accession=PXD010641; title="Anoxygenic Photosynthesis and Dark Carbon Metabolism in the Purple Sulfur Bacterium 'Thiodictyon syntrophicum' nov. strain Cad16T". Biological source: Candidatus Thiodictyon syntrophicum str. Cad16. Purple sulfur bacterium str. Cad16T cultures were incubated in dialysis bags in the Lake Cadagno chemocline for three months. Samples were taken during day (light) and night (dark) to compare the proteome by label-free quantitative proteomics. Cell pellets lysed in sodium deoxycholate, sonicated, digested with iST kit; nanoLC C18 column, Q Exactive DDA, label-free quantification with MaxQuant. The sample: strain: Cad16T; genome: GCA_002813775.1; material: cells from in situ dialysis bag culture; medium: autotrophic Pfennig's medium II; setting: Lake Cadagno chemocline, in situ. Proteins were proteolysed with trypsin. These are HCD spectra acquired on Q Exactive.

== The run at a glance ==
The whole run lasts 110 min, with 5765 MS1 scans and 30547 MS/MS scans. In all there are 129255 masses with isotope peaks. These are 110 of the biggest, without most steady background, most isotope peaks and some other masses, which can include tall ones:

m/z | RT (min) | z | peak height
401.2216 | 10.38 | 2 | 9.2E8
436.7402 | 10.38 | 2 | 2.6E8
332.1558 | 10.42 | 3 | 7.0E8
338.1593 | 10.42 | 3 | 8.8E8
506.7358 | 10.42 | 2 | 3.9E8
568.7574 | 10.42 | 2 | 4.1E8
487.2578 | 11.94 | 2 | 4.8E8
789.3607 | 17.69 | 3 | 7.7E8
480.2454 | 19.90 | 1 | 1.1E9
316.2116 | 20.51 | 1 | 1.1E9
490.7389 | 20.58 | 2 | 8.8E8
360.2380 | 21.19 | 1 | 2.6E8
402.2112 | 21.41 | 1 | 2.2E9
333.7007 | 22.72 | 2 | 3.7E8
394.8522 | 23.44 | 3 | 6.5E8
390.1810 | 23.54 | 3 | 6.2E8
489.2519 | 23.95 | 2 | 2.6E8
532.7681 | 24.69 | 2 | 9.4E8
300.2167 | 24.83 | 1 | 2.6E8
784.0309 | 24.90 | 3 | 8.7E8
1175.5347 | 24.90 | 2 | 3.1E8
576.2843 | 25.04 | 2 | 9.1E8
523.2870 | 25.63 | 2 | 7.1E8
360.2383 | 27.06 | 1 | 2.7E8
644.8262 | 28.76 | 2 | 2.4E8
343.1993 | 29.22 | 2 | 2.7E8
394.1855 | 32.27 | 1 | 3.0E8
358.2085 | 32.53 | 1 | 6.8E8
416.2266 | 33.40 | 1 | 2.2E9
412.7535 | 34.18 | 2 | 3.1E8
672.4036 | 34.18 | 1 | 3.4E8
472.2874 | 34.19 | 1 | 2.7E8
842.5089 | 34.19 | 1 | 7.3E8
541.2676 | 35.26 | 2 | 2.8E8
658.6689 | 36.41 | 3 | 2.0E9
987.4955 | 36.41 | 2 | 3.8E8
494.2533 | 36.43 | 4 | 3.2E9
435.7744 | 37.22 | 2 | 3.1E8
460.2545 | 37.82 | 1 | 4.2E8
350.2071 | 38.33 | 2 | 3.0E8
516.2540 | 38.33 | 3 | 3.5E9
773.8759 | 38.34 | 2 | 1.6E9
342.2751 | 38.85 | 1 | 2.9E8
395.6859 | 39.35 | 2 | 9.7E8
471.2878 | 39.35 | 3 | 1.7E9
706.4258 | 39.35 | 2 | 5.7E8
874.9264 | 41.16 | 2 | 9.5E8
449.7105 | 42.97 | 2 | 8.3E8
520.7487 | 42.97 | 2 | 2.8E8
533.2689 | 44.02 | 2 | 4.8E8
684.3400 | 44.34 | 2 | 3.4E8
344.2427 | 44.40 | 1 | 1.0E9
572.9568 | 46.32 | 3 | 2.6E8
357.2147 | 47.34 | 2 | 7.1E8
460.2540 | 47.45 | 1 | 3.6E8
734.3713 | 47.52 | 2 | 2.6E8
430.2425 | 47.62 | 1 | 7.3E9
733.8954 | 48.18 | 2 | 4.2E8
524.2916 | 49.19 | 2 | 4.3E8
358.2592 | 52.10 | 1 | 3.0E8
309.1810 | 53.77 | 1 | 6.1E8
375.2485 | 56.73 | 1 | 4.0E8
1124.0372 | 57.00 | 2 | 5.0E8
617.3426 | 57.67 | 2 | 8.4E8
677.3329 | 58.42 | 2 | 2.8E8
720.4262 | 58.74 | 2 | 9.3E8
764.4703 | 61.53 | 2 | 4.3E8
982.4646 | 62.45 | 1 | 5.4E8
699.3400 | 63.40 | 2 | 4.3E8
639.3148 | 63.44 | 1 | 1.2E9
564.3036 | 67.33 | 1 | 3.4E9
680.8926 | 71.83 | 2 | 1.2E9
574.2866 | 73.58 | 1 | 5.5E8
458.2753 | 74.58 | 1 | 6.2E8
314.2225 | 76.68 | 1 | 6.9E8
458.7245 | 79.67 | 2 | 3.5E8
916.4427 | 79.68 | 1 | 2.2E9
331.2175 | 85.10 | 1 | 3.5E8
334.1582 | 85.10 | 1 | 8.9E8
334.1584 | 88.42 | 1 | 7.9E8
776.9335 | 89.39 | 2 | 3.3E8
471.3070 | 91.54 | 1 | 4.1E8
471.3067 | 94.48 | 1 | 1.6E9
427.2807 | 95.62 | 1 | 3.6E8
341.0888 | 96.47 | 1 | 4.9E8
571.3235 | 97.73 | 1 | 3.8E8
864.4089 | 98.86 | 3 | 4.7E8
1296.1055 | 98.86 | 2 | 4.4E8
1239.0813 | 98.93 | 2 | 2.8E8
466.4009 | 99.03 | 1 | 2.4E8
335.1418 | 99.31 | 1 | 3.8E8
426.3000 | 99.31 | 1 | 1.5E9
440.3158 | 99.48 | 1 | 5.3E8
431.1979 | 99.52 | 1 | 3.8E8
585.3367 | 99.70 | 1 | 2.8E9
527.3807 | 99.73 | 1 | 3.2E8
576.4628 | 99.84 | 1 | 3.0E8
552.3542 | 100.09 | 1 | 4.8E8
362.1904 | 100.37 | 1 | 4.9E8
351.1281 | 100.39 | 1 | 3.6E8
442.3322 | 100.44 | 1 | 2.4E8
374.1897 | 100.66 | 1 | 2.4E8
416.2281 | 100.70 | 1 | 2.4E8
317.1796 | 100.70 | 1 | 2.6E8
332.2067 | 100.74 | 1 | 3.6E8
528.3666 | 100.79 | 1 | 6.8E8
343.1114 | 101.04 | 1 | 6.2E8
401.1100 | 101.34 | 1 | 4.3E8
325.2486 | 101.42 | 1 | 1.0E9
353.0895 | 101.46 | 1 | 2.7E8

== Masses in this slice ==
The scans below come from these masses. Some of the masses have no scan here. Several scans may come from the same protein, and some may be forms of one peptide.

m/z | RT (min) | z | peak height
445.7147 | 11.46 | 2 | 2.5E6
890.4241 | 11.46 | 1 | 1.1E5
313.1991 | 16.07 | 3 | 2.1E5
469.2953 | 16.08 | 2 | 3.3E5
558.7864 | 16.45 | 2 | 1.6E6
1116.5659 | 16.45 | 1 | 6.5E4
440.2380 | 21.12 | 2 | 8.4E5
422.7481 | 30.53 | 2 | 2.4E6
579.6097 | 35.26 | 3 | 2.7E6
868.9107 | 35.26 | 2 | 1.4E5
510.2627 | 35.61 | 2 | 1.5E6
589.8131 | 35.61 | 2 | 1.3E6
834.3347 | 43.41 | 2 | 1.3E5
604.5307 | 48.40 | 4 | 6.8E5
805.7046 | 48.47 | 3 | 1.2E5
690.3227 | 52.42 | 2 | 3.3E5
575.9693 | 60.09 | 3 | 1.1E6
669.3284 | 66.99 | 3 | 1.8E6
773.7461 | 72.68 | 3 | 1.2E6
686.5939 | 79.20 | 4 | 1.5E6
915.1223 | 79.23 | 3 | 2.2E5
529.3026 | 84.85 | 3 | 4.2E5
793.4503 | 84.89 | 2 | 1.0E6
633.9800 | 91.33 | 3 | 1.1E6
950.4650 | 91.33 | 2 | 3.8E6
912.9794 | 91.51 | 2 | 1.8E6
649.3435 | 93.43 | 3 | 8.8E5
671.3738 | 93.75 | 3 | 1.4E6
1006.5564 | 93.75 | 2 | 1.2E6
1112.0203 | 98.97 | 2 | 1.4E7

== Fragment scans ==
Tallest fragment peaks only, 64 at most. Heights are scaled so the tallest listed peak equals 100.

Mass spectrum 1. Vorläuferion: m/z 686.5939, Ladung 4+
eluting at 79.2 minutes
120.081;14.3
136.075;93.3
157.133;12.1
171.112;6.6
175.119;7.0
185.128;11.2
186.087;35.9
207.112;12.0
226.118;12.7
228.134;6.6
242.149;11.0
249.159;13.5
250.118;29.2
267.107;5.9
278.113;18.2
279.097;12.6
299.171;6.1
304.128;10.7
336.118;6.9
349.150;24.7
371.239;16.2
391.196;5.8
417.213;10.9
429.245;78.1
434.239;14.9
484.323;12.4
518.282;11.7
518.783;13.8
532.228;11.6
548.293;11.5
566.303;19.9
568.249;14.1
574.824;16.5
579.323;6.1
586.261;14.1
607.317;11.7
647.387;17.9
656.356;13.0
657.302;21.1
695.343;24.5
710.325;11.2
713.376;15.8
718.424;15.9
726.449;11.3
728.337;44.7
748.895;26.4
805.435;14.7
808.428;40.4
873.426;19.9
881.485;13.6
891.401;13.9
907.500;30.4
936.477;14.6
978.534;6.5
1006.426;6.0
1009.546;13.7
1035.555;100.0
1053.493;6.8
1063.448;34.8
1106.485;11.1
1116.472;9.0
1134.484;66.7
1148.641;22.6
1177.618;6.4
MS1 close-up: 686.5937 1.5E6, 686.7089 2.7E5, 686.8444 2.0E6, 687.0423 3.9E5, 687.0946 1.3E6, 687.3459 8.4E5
Marked peaks: y4 = 429.245; y5 +H = 566.303; y6 +E = 695.343; y7 +I = 808.428; y8 +V = 907.500; y9 +A = 978.534; y10 +G = 1035.555; y10++ = 518.282; y11 +L = 1148.641; y11++ = 574.824; y12++ +Y = 656.356; y13++ +N = 713.376; y14++ +A = 748.895; y15++ +I = 805.435; b5 = 586.261; b6 +A = 657.302; b7 +A = 728.337; b8 +Y = 891.401; b9 +D = 1006.426; b10 +G = 1063.448; b10++ = 532.228; b11 +A = 1134.484; b5-H2O = 568.249; b7-H2O = 710.325; b11-H2O = 1116.472; a11 = 1106.485; int AI-CO = 157.133; int LG = 171.112; int AI = 185.128; int AN = 186.087; int PQ = 226.118; int GAV = 228.134; int GAI = 242.149; int NY-CO = 250.118; int EH = 267.107; int NY = 278.113; int YD = 279.097; int IAN = 299.171; int YDG = 336.118; int ANY = 349.150; int NYL = 391.196; F immonium = 120.081; Y immonium = 136.075; y10++ M+1 = 518.783
Best hit: AFEHTAAYDGAIANYLGAVIEHPQGK
How sure: 0.99
Protein: Bifunctional purine biosynthesis protein PurH (purH, A0A2K8U2P2, Candidatus Thiodictyon)

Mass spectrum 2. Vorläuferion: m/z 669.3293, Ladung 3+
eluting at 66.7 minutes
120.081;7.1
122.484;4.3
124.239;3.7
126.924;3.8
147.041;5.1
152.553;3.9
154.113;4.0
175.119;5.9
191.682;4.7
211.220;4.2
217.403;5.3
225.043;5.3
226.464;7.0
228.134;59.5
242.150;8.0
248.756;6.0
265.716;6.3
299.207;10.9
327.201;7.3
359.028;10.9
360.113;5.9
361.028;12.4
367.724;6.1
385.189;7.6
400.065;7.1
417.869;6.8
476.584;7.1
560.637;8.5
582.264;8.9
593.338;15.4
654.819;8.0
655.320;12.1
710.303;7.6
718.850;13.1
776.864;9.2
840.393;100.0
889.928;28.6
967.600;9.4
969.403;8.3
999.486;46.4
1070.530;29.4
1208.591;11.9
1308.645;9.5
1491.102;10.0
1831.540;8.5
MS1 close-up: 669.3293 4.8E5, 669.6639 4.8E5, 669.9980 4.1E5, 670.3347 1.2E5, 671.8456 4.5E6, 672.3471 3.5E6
Marked peaks: y1 +R = 175.119; y5 = 593.338; y9 = 999.486; y10 +A = 1070.530; y12 +TH = 1308.645; y12++ = 654.819; y14++ +GA = 718.850; y17++ +GAD = 840.393; y18++ +V = 889.928; b3 +GGL = 228.134; b4 +V = 327.201; a4 = 299.207; F immonium = 120.081; y12++ M+1 = 655.320
Best hit: GGLVGADGATHAGSFDLSFAR
How sure: 0.90
Protein: 1-deoxy-D-xylulose-5-phosphate synthase (dxs, A0A2K8UIJ8, Candidatus Thiodictyon)

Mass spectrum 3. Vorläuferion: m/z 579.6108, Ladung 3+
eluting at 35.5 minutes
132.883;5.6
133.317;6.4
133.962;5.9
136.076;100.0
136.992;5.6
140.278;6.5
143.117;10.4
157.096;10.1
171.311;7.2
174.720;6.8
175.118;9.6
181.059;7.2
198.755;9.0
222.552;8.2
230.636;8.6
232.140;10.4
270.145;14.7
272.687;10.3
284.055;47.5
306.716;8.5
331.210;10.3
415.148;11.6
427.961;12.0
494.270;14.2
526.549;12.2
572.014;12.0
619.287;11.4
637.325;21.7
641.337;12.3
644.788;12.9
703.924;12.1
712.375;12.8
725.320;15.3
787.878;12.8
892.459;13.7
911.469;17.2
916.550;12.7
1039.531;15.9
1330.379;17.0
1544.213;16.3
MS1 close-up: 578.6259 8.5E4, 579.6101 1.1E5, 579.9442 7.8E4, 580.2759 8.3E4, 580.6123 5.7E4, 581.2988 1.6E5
Marked peaks: y1 +R = 175.118; y2 +G = 232.140; y3 +V = 331.210; y4 +Y = 494.270; y5 +F = 641.337; y6 +A = 712.375; y8 +QA = 911.469; y9 +Q = 1039.531; y11++ +PH = 637.325; Y immonium = 136.076
Best hit: YGENPHQQAAFYVGR
How sure: 0.99
Protein: Bifunctional purine biosynthesis protein PurH (purH, A0A2K8U2P2, Candidatus Thiodictyon)

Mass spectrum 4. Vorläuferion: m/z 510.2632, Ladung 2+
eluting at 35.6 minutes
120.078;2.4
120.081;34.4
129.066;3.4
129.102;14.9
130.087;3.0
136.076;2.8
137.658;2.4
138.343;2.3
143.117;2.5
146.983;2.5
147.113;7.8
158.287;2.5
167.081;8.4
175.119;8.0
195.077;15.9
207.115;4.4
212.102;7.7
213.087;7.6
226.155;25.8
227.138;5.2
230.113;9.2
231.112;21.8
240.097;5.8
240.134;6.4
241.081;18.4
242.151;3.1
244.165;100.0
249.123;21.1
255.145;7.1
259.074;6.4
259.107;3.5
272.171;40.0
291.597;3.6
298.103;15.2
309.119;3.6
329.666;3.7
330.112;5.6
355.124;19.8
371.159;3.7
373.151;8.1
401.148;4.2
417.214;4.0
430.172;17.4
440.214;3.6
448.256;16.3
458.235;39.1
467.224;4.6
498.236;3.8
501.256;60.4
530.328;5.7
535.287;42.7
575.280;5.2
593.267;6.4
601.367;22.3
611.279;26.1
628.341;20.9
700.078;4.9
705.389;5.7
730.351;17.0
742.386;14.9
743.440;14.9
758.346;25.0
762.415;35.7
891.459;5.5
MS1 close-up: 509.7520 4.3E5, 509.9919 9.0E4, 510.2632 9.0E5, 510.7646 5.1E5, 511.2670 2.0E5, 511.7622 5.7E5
Marked peaks: y1 +K = 147.113; y2 +P = 244.165; y4 +GF = 448.256; y5 +S = 535.287; y7 +GL = 705.389; y8 +G = 762.415; y9 +E = 891.459; y1-H2O = 129.102; y1-NH3 = 130.087; y2-H2O = 226.155; y2-NH3 = 227.138; b2-H2O = 240.097; b2-NH3 = 241.081; b3-NH3 = 298.103; b4-NH3 = 355.124; b5-H2O = 467.224; b7-H2O = 611.279; b8-H2O = 758.346; a2 = 230.113; precursor-H2O++ = 501.256; F immonium = 120.081
Best hit: QEGGLSGFPK
How sure: 0.99
Protein: 1-deoxy-D-xylulose-5-phosphate synthase (dxs, A0A2K8UIJ8, Candidatus Thiodictyon)

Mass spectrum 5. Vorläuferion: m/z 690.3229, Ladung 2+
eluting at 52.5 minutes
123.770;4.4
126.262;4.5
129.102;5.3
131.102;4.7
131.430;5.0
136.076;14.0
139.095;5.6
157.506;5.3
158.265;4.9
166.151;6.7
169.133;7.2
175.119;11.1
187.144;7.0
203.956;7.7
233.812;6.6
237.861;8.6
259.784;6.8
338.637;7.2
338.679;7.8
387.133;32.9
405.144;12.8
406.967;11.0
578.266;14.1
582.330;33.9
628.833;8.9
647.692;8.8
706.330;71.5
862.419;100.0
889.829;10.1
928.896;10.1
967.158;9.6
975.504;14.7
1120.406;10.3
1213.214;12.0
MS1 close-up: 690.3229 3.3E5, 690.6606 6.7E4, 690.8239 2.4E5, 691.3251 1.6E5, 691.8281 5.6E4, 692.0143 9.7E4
Marked peaks: y1 +R = 175.119; y5 = 578.266; y7 +GA = 706.330; y9 +GV = 862.419; y10 +I = 975.504; b4 = 405.144; b4-H2O = 387.133
Best hit: DGMTIGVGAGQMSR
How sure: 0.90
Protein: Bifunctional purine biosynthesis protein PurH (purH, A0A2K8U2P2, Candidatus Thiodictyon)

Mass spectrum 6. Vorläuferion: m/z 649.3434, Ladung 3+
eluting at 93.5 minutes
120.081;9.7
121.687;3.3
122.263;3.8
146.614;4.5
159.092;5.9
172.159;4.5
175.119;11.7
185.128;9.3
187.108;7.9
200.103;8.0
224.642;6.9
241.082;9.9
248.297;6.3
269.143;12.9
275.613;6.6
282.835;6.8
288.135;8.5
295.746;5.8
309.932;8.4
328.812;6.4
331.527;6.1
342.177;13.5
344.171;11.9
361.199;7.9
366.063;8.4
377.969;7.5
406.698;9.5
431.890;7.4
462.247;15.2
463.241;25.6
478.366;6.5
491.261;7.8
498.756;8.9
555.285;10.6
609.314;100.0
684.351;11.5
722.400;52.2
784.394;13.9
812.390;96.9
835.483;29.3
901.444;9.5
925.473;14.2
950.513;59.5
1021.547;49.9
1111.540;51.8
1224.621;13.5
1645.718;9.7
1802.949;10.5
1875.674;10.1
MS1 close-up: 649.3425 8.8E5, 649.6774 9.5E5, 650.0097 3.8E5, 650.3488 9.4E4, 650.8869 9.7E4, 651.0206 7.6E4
Marked peaks: y1 +R = 175.119; y2 +W = 361.199; y3 +T = 462.247; y4 +F = 609.314; y5 +L = 722.400; y6 +L = 835.483; y7 +D = 950.513; y8 +A = 1021.547; b5 = 555.285; b6++ +Q = 342.177; b7 +E = 812.390; b7++ = 406.698; b8 +L = 925.473; b8++ = 463.241; b9++ +A = 498.756; b10 +D = 1111.540; b11 +L = 1224.621; y2-NH3 = 344.171; b5-H2O++ = 269.143; a7 = 784.394; int LA = 185.128; int AQ = 200.103; int TW = 288.135; F immonium = 120.081; W immonium = 159.092
Best hit: REPTAQELADLLFTWR
How sure: 0.99
Protein: Bifunctional purine biosynthesis protein PurH (purH, A0A2K8U2P2, Candidatus Thiodictyon)

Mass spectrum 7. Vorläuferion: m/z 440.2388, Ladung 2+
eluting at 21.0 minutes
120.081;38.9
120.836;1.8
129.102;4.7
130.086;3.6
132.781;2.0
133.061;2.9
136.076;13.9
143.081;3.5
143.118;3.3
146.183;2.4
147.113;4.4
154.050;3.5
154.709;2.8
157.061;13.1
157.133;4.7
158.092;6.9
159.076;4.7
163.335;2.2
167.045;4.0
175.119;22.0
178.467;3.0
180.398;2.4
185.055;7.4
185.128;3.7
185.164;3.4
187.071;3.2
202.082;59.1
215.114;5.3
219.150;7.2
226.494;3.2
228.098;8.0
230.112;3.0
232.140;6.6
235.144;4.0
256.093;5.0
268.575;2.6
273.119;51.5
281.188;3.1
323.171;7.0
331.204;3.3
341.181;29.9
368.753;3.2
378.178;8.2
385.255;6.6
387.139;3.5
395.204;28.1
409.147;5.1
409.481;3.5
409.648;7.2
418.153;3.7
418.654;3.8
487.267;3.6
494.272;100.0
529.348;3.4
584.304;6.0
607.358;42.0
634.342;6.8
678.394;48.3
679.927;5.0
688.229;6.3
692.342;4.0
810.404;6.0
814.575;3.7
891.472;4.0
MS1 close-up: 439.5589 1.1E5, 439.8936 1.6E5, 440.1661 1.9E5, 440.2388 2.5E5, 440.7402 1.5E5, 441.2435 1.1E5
Marked peaks: y1 +R = 175.119; y2 +G = 232.140; y3 +Y = 395.204; y4 +V = 494.272; y5 +I = 607.358; y6 +A = 678.394; b2 +SN = 202.082; b3 +A = 273.119; y1-NH3 = 158.092; y2-NH3 = 215.114; y3-NH3 = 378.178; b2-NH3 = 185.055; b3-NH3 = 256.093; int AI-CO = 157.133; int AI = 185.128; Y immonium = 136.076
Best hit: SNAIVYGR
How sure: 0.99
Protein: Bifunctional purine biosynthesis protein PurH (purH, A0A2K8U2P2, Candidatus Thiodictyon)

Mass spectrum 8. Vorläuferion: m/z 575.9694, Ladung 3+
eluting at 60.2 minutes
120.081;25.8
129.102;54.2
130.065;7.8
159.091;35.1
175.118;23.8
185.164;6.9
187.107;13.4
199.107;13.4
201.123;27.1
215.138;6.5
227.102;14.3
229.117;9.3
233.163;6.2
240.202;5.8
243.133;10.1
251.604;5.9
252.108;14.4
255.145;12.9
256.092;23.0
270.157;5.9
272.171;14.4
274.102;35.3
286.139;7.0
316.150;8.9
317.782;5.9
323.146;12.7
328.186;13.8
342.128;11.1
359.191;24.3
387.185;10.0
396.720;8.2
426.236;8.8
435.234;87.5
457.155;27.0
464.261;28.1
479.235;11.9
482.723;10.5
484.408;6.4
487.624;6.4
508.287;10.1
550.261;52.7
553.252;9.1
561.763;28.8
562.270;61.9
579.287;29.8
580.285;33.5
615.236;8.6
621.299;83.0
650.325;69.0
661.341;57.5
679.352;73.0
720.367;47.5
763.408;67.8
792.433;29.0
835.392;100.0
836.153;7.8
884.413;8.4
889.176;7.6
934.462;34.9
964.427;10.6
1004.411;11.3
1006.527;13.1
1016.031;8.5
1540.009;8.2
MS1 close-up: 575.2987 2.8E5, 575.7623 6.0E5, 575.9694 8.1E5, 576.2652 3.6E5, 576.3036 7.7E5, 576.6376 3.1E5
Marked peaks: y1 +R = 175.118; y2 +P = 272.171; y3 +Y = 435.234; y4 +D = 550.261; y5 +A = 621.299; y6 +V = 720.367; y7 +D = 835.392; y8 +V = 934.462; b2 +NH = 252.108; b3 +A = 323.146; b5 +GV = 479.235; b6 +T = 580.285; b7 +V = 679.352; b8 +L = 792.433; b8++ = 396.720; b10 +VD = 1006.527; y2-NH3 = 255.145; b6-H2O = 562.270; b7-H2O = 661.341; int VT = 201.123; int DVA = 286.139; int LVD = 328.186
Best hit: NHAGVTVLVDVADYPR
How sure: 0.99
Protein: Bifunctional purine biosynthesis protein PurH (purH, A0A2K8U2P2, Candidatus Thiodictyon)

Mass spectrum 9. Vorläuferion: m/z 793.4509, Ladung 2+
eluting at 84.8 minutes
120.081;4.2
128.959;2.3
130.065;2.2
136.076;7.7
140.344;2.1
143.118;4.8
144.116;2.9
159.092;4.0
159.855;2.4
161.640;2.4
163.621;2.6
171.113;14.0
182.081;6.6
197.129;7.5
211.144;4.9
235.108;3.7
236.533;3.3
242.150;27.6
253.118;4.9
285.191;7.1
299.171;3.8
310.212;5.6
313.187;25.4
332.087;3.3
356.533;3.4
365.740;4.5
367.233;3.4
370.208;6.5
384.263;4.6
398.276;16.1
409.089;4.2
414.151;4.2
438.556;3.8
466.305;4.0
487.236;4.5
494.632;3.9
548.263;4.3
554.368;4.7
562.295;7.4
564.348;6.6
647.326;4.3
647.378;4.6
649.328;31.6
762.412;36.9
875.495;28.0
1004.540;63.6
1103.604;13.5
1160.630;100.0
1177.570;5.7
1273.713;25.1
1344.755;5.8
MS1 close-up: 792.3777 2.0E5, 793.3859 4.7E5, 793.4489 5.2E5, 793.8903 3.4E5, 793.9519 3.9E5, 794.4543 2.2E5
Marked peaks: y6 = 562.295; y7 +S = 649.328; y8 +L = 762.412; y9 +I = 875.495; y10 +E = 1004.540; y11 +V = 1103.604; y12 +G = 1160.630; y13 +L = 1273.713; y14 +A = 1344.755; b2 +GL = 171.113; b3 +A = 242.150; b4 +A = 313.187; b7-H2O = 564.348; a2 = 143.118; a4 = 285.191
Best hit: GLAALGVEILSTGGTAR
How sure: 0.99
Protein: Bifunctional purine biosynthesis protein PurH (purH, A0A2K8U2P2, Candidatus Thiodictyon)

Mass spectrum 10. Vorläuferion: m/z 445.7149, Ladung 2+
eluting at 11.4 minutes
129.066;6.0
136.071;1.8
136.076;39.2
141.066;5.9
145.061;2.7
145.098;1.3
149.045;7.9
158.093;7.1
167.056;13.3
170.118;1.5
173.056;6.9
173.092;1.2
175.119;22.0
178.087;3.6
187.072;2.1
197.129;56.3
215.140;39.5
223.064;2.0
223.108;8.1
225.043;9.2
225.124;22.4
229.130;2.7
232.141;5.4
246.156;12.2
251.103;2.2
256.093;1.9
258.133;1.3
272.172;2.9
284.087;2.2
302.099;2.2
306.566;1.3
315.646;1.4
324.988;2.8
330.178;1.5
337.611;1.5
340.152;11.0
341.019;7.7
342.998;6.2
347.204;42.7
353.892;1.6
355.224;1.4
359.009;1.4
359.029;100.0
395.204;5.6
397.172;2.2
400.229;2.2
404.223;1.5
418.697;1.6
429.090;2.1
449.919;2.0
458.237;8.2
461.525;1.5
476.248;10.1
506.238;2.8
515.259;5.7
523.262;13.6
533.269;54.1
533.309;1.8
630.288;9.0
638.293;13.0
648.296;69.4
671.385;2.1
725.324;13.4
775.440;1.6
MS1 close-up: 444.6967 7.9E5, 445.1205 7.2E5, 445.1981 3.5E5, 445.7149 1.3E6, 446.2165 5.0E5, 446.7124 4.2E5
Marked peaks: y1 +R = 175.119; y2 +A = 246.156; y3 +T = 347.204; y4 +E = 476.248; y5 +G = 533.269; y6 +D = 648.296; y1-NH3 = 158.093; y2-NH3 = 229.130; y3-NH3 = 330.178; y4-H2O = 458.237; y5-H2O = 515.259; y5-H2O++ = 258.133; y6-H2O = 630.288; y6-H2O++ = 315.646; b2-H2O = 225.124; b3-H2O = 340.152; b4-H2O = 397.172; a2 = 215.140; int DG-CO = 145.061; int TA-CO = 145.098; int DG = 173.056; int TA = 173.092; int GE = 187.072; int DGE-H2O = 284.087; int DGE = 302.099
Best hit: ELDGETAR
How sure: 0.99
Protein: Bifunctional purine biosynthesis protein PurH (purH, A0A2K8U2P2, Candidatus Thiodictyon)

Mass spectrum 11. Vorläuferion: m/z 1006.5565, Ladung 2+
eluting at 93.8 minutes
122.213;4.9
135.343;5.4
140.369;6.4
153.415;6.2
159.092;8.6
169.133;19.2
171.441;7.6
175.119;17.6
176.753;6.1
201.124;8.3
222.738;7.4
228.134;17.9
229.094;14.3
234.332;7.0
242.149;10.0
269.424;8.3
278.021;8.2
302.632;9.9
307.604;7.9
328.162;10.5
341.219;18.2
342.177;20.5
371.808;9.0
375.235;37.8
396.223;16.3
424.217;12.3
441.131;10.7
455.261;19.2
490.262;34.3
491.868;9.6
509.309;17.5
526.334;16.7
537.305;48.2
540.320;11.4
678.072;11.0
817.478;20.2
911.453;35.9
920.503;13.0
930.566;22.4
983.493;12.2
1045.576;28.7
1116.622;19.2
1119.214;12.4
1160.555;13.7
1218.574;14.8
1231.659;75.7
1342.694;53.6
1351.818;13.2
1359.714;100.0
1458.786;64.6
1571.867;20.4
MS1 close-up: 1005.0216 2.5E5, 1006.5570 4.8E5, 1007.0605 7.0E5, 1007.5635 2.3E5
Marked peaks: y1 +R = 175.119; y3 +SL = 375.235; y4 +D = 490.262; y7 +TLI = 817.478; y8 +L = 930.566; y10 +AD = 1116.622; y11 +D = 1231.659; y12 +Q = 1359.714; y13 +V = 1458.786; y14 +L = 1571.867; b4 = 328.162; y12-NH3 = 1342.694; b5-NH3 = 424.217; b6-NH3 = 537.305; int SL = 201.124; int VQ = 228.134; int NGG = 229.094; int LVQ = 341.219; int NGGL = 342.177
Best hit: VNGGLLVQDADLTLIDSLR
How sure: 0.99
Protein: Bifunctional purine biosynthesis protein PurH (purH, A0A2K8U2P2, Candidatus Thiodictyon)

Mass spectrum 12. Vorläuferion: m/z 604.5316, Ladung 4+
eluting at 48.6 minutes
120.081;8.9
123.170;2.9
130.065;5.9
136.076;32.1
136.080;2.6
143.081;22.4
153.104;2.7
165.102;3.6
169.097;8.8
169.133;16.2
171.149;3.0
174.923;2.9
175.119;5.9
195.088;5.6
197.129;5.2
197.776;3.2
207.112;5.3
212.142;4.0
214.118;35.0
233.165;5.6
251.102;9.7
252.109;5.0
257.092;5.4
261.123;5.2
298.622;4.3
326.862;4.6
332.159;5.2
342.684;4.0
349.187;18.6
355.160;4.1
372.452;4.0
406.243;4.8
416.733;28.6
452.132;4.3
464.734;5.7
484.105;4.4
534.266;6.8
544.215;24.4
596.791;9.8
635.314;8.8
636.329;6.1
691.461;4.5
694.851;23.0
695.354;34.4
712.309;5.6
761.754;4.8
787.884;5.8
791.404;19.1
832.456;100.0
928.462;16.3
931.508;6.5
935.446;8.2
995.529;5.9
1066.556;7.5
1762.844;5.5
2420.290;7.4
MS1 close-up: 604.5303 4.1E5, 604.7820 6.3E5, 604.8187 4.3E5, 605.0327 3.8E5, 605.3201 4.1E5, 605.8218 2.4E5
Marked peaks: y1 +R = 175.119; y4 +PFD = 534.266; y5 +T = 635.314; y7 +GV = 791.404; y8 +H = 928.462; y8++ = 464.734; y10++ +TY = 596.791; y12++ +PV = 694.851; y14++ +GE = 787.884; b2 +GH = 195.088; b3 +G = 252.109; b5 +YE = 544.215; b7 +PA = 712.309; int PAEG = 355.160; F immonium = 120.081; Y immonium = 136.076; y12++ M+1 = 695.354
Best hit: GHGYEPAEGEPVTYHGVTPFDR
How sure: 0.99
Protein: 1-deoxy-D-xylulose-5-phosphate synthase (dxs, A0A2K8UIJ8, Candidatus Thiodictyon)

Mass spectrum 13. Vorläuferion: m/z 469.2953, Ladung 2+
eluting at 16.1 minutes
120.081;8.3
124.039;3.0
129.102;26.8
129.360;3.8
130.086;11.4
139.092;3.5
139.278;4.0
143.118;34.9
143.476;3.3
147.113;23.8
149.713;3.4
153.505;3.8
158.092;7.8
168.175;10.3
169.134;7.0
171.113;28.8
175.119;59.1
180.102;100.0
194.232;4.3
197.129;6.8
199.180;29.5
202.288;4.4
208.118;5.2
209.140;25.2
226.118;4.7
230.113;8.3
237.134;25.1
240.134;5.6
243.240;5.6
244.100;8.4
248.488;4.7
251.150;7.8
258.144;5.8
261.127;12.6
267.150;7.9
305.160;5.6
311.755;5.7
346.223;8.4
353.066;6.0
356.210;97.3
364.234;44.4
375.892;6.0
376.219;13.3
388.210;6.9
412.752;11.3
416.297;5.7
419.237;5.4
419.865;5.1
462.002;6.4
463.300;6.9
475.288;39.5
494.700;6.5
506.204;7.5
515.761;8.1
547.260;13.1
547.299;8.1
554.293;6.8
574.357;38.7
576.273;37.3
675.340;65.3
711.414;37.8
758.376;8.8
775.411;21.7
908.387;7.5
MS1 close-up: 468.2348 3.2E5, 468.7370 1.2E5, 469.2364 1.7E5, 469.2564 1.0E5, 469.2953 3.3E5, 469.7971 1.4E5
Marked peaks: y1 +K = 147.113; y3 +TQ = 376.219; y4 +V = 475.288; y5 +V = 574.357; y6 +H = 711.414; y6++ = 356.210; y7++ +L = 412.752; b3 +LLH = 364.234; b4 +V = 463.300; y1-H2O = 129.102; y1-NH3 = 130.086; y2-NH3 = 258.144; b3-H2O = 346.223; a2 = 199.180
Best hit: LLHVVTQK
How sure: 0.99
Protein: 1-deoxy-D-xylulose-5-phosphate synthase (dxs, A0A2K8UIJ8, Candidatus Thiodictyon)

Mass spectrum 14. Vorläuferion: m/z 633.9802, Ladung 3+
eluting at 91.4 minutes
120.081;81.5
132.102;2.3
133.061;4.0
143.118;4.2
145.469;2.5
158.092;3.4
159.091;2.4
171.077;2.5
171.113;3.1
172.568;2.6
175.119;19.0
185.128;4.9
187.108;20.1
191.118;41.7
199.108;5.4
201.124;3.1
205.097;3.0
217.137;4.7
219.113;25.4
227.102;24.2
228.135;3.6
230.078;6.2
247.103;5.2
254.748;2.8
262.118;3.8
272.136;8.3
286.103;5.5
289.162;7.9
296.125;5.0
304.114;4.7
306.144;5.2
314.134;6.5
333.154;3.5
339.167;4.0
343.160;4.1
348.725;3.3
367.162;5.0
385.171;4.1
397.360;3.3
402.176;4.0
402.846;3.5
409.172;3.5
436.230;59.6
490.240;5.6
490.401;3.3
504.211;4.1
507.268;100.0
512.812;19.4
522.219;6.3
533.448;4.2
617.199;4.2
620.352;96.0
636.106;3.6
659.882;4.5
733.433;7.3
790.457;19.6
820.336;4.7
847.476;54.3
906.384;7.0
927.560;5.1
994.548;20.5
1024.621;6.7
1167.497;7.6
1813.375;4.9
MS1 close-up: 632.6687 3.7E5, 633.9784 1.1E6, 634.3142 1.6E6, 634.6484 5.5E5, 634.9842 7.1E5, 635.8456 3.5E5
Marked peaks: y1 +R = 175.119; y2 +N = 289.162; y3 +F = 436.230; y4 +A = 507.268; y5 +I = 620.352; y6 +I = 733.433; y7 +G = 790.457; y8 +G = 847.476; y9 +F = 994.548; b2 +AF = 219.113; b3 +S = 306.144; b5 +TD = 522.219; b9 = 906.384; b12 +FGG = 1167.497; y1-NH3 = 158.092; y2-NH3 = 272.136; y4-NH3 = 490.240; b5-H2O = 504.211; a2 = 191.118; int GI-CO = 143.118; int GI = 171.113; int IA = 185.128; int PE-CO = 199.108; int FG = 205.097; int PE = 227.102; int GGI = 228.135; int FN = 262.118; int STD-H2O = 286.103; int TDP-H2O = 296.125; int STD = 304.114; int TDP = 314.134; int AFN = 333.154; int PESA = 385.171; F immonium = 120.081
Best hit: AFSTDPESAFGGIIAFNR
How sure: 0.99
Protein: Bifunctional purine biosynthesis protein PurH (purH, A0A2K8U2P2, Candidatus Thiodictyon)

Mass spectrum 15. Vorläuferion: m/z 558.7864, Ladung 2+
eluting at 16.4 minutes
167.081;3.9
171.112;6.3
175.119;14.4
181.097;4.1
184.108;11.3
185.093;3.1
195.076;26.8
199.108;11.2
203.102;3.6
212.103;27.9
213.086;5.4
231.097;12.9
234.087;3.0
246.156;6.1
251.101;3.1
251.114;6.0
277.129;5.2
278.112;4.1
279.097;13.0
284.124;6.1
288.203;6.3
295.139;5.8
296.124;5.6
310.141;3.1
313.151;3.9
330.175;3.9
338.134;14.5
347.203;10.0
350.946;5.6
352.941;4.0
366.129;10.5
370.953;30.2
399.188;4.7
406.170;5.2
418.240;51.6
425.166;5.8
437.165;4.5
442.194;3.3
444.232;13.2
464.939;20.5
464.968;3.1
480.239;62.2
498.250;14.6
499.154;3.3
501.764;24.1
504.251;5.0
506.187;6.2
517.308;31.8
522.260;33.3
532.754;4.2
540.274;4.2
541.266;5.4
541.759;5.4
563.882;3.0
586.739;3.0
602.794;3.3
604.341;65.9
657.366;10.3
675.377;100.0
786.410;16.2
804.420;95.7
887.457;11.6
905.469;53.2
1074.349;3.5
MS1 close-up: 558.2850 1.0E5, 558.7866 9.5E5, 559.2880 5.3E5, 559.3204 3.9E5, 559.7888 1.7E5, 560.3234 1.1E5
Marked peaks: y1 +R = 175.119; y2 +A = 246.156; y3 +T = 347.203; y4 +A = 418.240; y5 +V = 517.308; y6 +S = 604.341; y7 +A = 675.377; y8 +E = 804.420; y9 +T = 905.469; y10++ +P = 501.764; b2 +NP = 212.103; b3 +T = 313.151; b4 +E = 442.194; y3-NH3 = 330.175; y7-H2O = 657.366; y8-H2O = 786.410; y9-H2O = 887.457; y9-H2O++ = 444.232; b2-NH3 = 195.076; b3-H2O = 295.139; b3-NH3 = 296.124; b4-NH3 = 425.166; a2 = 184.108; int VA = 171.112; int PT-H2O = 181.097; int PT = 199.108; int TE-CO = 203.102; int TE-H2O = 213.086; int TE = 231.097; int PTEA = 399.188
Best hit: NPTEASVATAR
How sure: 0.99
Protein: Bifunctional purine biosynthesis protein PurH (purH, A0A2K8U2P2, Candidatus Thiodictyon)

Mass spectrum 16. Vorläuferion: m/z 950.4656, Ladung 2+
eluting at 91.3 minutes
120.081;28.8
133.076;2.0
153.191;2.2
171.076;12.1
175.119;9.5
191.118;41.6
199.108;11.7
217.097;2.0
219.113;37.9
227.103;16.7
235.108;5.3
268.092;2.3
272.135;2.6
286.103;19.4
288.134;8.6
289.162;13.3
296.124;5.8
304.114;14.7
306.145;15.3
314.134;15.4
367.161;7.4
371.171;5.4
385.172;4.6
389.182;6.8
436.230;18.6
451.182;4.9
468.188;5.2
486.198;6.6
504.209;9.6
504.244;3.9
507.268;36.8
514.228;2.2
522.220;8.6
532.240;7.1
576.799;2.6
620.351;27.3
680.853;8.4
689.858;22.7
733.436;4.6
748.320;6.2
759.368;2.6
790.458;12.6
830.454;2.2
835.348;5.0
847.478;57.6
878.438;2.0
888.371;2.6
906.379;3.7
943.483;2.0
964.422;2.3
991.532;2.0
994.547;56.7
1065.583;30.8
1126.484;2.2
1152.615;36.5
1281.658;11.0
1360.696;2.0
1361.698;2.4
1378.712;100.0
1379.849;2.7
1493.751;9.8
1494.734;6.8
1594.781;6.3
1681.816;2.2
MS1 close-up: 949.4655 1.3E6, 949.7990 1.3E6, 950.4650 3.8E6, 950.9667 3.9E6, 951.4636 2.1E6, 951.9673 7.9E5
The same neutral mass as scan 14, at another charge and at about the same time. Shared peaks include that scan's y2, y3, y4, y5, y6, y7, y8 and y9.
Marked peaks: y1 +R = 175.119; y2 +N = 289.162; y3 +F = 436.230; y4 +A = 507.268; y5 +I = 620.351; y6 +I = 733.436; y7 +G = 790.458; y8 +G = 847.478; y9 +F = 994.547; y10 +A = 1065.583; y11 +S = 1152.615; y12 +E = 1281.658; y13 +P = 1378.712; y13++ = 689.858; y14 +D = 1493.751; y15 +T = 1594.781; y16 +S = 1681.816; b2 +AF = 219.113; b3 +S = 306.145; b5 +TD = 522.220; b7 +PE = 748.320; b8 +S = 835.348; b9 +A = 906.379; y2-NH3 = 272.135; y8-NH3 = 830.454; y13-H2O = 1360.696; y13-H2O++ = 680.853; b3-H2O = 288.134; b4-H2O = 389.182; b5-H2O = 504.209; b9-H2O = 888.371; a2 = 191.118; int PE-CO = 199.108; int FS-H2O = 217.097; int PE = 227.103; int FS = 235.108; int STD-H2O = 286.103; int TDP-H2O = 296.124; int STD = 304.114; int TDP = 314.134; int PESA = 385.172; int FSTD = 451.182; int PESAF = 532.240; F immonium = 120.081; y13-H2O M+1 = 1361.698
Best hit: AFSTDPESAFGGIIAFNR
How sure: 0.99
Protein: Bifunctional purine biosynthesis protein PurH (purH, A0A2K8U2P2, Candidatus Thiodictyon)

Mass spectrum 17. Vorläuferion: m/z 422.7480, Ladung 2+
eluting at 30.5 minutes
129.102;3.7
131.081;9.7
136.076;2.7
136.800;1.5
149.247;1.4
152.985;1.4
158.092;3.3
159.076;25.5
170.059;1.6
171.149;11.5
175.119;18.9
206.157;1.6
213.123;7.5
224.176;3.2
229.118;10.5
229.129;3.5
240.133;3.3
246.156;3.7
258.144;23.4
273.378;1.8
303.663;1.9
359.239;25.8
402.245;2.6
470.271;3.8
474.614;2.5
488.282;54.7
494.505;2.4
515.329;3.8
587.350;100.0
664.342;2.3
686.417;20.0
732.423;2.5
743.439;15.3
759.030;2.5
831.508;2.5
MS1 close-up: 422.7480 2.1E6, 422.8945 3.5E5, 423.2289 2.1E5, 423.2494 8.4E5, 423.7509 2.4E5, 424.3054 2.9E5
Marked peaks: y1 +R = 175.119; y2 +A = 246.156; y3 +L = 359.239; y4 +E = 488.282; y5 +V = 587.350; y6 +V = 686.417; y7 +G = 743.439; b2 +TG = 159.076; b3 +V = 258.144; y1-NH3 = 158.092; y2-NH3 = 229.129; y4-H2O = 470.271; b3-H2O = 240.133; a2 = 131.081; int VE = 229.118
Best hit: TGVVELAR
How sure: 0.99
Protein: Bifunctional purine biosynthesis protein PurH (purH, A0A2K8U2P2, Candidatus Thiodictyon)

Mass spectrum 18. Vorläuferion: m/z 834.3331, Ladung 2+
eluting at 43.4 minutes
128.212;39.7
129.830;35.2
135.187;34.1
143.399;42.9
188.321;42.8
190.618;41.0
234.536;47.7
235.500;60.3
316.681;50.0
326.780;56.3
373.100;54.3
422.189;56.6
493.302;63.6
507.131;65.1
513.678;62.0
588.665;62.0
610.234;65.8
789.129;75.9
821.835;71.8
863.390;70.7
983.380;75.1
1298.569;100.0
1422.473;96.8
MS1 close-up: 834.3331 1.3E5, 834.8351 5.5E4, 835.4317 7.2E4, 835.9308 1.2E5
Marked peaks: no assignments
Best hit: unidentified

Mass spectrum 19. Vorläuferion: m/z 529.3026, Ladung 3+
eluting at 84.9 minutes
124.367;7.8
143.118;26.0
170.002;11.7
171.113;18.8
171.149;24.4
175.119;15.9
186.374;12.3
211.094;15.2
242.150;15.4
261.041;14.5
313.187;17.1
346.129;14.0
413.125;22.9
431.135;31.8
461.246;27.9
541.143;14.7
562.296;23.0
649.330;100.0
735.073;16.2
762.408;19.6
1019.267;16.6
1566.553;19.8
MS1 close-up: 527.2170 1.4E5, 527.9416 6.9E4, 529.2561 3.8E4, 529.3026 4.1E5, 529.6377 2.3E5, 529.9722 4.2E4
Same neutral mass as scan 9, in a different charge state and at about the same time. Shared peaks include scan 9's b2, b3, b4, y6, y7 and y8.
Marked peaks: y1 +R = 175.119; y5 = 461.246; y6 +T = 562.296; y7 +S = 649.330; y8 +L = 762.408; b2 +GL = 171.113; b3 +A = 242.150; b4 +A = 313.187; a2 = 143.118
Best hit: GLAALGVEILSTGGTAR
How sure: 0.99
Protein: Bifunctional purine biosynthesis protein PurH (purH, A0A2K8U2P2, Candidatus Thiodictyon)

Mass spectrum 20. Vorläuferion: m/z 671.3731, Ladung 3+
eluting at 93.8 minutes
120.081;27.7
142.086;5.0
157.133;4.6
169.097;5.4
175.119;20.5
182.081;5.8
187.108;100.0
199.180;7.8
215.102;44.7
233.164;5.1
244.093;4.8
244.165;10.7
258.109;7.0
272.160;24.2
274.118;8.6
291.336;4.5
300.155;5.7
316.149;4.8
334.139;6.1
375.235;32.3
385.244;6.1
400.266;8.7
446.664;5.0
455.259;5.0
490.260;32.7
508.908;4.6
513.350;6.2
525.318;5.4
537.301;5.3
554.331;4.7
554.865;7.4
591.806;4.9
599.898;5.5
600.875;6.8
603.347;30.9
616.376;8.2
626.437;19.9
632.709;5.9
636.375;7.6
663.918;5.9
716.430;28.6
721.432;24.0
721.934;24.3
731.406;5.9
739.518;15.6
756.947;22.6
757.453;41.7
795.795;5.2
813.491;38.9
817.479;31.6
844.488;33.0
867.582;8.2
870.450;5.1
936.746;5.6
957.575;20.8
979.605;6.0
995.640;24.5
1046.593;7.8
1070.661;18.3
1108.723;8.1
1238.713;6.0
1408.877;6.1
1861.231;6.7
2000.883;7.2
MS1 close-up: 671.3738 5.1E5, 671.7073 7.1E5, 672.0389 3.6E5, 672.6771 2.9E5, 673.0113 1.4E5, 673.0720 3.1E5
Same neutral mass as scan 11, at another charge and at about the same time. Shared peaks include scan 11's y1, y3, y4 and y7.
Marked peaks: y1 +R = 175.119; y3 +SL = 375.235; y4 +D = 490.260; y5 +I = 603.347; y6 +L = 716.430; y7 +T = 817.479; b6 = 554.331; b6-NH3 = 537.301; b7-NH3 = 636.375; int ADL = 300.155; int IDS = 316.149
Best hit: VNGGLLVQDADLTLIDSLR
How sure: 0.90
Protein: Bifunctional purine biosynthesis protein PurH (purH, A0A2K8U2P2, Candidatus Thiodictyon)

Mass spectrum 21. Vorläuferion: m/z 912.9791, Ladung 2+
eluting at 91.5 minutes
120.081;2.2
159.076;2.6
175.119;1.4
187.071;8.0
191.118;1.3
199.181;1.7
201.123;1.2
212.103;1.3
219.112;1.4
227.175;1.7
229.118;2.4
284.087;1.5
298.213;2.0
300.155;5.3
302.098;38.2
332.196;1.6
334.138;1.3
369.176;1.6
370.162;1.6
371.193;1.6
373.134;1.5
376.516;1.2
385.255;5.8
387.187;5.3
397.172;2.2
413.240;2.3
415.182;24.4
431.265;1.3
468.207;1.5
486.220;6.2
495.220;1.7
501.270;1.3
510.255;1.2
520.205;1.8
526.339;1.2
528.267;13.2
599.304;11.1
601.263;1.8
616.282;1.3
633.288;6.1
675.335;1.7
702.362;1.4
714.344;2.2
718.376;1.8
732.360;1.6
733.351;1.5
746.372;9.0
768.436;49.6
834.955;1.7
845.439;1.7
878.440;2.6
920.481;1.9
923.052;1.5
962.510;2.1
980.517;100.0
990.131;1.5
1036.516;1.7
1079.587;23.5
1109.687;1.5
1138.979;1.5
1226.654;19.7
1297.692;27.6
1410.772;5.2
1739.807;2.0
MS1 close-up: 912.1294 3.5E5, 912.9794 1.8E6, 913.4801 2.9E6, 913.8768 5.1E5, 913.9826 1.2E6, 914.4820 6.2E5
Marked peaks: y1 +R = 175.119; y3 +PL = 385.255; y7 = 768.436; y9 +PD = 980.517; y10 +V = 1079.587; y11 +F = 1226.654; y12 +A = 1297.692; y13 +I = 1410.772; b2 +DA = 187.071; b3 +D = 302.098; b4 +L = 415.182; b5 +I = 528.267; b6 +A = 599.304; b7 +F = 746.372; b8 +V = 845.439; y9-H2O = 962.510; b3-H2O = 284.087; b4-H2O = 397.172; b5-H2O = 510.255; a2 = 159.076; a4 = 387.187; a7 = 718.376; int AF-CO = 191.118; int LI-CO = 199.181; int DL-CO = 201.123; int AF = 219.112; int LI = 227.175; int DL = 229.118; int LIA = 298.213; int ADL = 300.155; int IAF = 332.196; int VPDG = 369.176; int ADLI = 413.240; int IAFV = 431.265; int PDGPQ = 495.220; F immonium = 120.081
Best hit: DADLIAFVPDGPQTPLR
How sure: 0.99
Protein: CNP1-like uncharacterized domain-containing protein (THSYN_11235, A0A2K8UGK9, Candidatus Thiodictyon)

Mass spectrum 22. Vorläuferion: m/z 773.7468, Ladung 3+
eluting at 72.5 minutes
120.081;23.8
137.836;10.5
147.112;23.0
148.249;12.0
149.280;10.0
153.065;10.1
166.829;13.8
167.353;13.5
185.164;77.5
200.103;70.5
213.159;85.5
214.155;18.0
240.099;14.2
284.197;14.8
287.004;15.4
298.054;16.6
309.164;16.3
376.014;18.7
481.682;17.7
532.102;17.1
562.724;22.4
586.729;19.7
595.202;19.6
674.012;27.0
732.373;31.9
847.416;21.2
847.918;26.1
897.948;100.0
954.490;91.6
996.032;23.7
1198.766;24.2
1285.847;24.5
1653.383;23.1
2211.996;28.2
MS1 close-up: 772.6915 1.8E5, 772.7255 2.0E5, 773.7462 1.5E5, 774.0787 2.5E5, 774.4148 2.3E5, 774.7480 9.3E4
Marked peaks: y1 +K = 147.112; y14++ = 732.373; y16++ +ET = 847.416; y17++ +T = 897.948; y18++ +L = 954.490; b2 +VL = 213.159; b3 +A = 284.197; a2 = 185.164; int AQ = 200.103; F immonium = 120.081; y16++ M+1 = 847.918
Best hit: VLAQLTETGGVDDATRFDLAVK
How sure: 0.90
Protein: Bifunctional purine biosynthesis protein PurH (purH, A0A2K8U2P2, Candidatus Thiodictyon)

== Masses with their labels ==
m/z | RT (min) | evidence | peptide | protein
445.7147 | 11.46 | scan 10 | ELDGETAR | purH
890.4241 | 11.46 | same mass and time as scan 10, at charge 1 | ELDGETAR | purH
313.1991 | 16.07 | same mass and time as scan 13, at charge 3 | LLHVVTQK | dxs
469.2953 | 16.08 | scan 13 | LLHVVTQK | dxs
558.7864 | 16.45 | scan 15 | NPTEASVATAR | purH
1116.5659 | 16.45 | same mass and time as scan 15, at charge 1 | NPTEASVATAR | purH
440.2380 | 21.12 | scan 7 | SNAIVYGR | purH
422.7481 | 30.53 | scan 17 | TGVVELAR | purH
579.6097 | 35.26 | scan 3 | YGENPHQQAAFYVGR | purH
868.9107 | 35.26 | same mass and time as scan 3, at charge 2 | YGENPHQQAAFYVGR | purH
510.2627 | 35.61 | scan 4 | QEGGLSGFPK | dxs
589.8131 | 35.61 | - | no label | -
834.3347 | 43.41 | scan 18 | no label | -
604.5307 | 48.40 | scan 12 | GHGYEPAEGEPVTYHGVTPFDR | dxs
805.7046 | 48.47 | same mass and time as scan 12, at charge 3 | GHGYEPAEGEPVTYHGVTPFDR | dxs
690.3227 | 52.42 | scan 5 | DGMTIGVGAGQMSR | purH
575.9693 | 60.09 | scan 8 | NHAGVTVLVDVADYPR | purH
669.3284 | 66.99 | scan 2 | GGLVGADGATHAGSFDLSFAR | dxs
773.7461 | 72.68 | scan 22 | VLAQLTETGGVDDATRFDLAVK | purH
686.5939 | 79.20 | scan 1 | AFEHTAAYDGAIANYLGAVIEHPQGK | purH
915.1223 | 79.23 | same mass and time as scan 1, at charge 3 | AFEHTAAYDGAIANYLGAVIEHPQGK | purH
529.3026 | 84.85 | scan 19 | GLAALGVEILSTGGTAR | purH
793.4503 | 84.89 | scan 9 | GLAALGVEILSTGGTAR | purH
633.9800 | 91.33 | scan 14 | AFSTDPESAFGGIIAFNR | purH
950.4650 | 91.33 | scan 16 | AFSTDPESAFGGIIAFNR | purH
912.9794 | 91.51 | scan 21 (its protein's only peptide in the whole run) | DADLIAFVPDGPQTPLR | CNP1-like uncharacterized domain-containing protein (A0A2K8UGK9) (rests on one peptide)
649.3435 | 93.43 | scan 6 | REPTAQELADLLFTWR | purH
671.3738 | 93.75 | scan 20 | VNGGLLVQDADLTLIDSLR | purH
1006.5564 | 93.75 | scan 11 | VNGGLLVQDADLTLIDSLR | purH
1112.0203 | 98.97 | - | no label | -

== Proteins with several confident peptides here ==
- Scans 1, 3, 5, 6, 7, 8, 9, 10, 11, 14, 15, 16, 17, 19, 20 and 22: 13 peptides of Bifunctional purine biosynthesis protein PurH (purH, A0A2K8U2P2, Candidatus Thiodictyon). These scans cover residues 15-39, 137-200, 220-245, 300-325, 376-394, 399-414 and 421-442 of its 521 residues.
- Scans 2, 4, 12 and 13: 4 peptides of 1-deoxy-D-xylulose-5-phosphate synthase (dxs, A0A2K8UIJ8, Candidatus Thiodictyon). These scans cover residues 97-106, 274-303 and 418-438 of its 633 residues.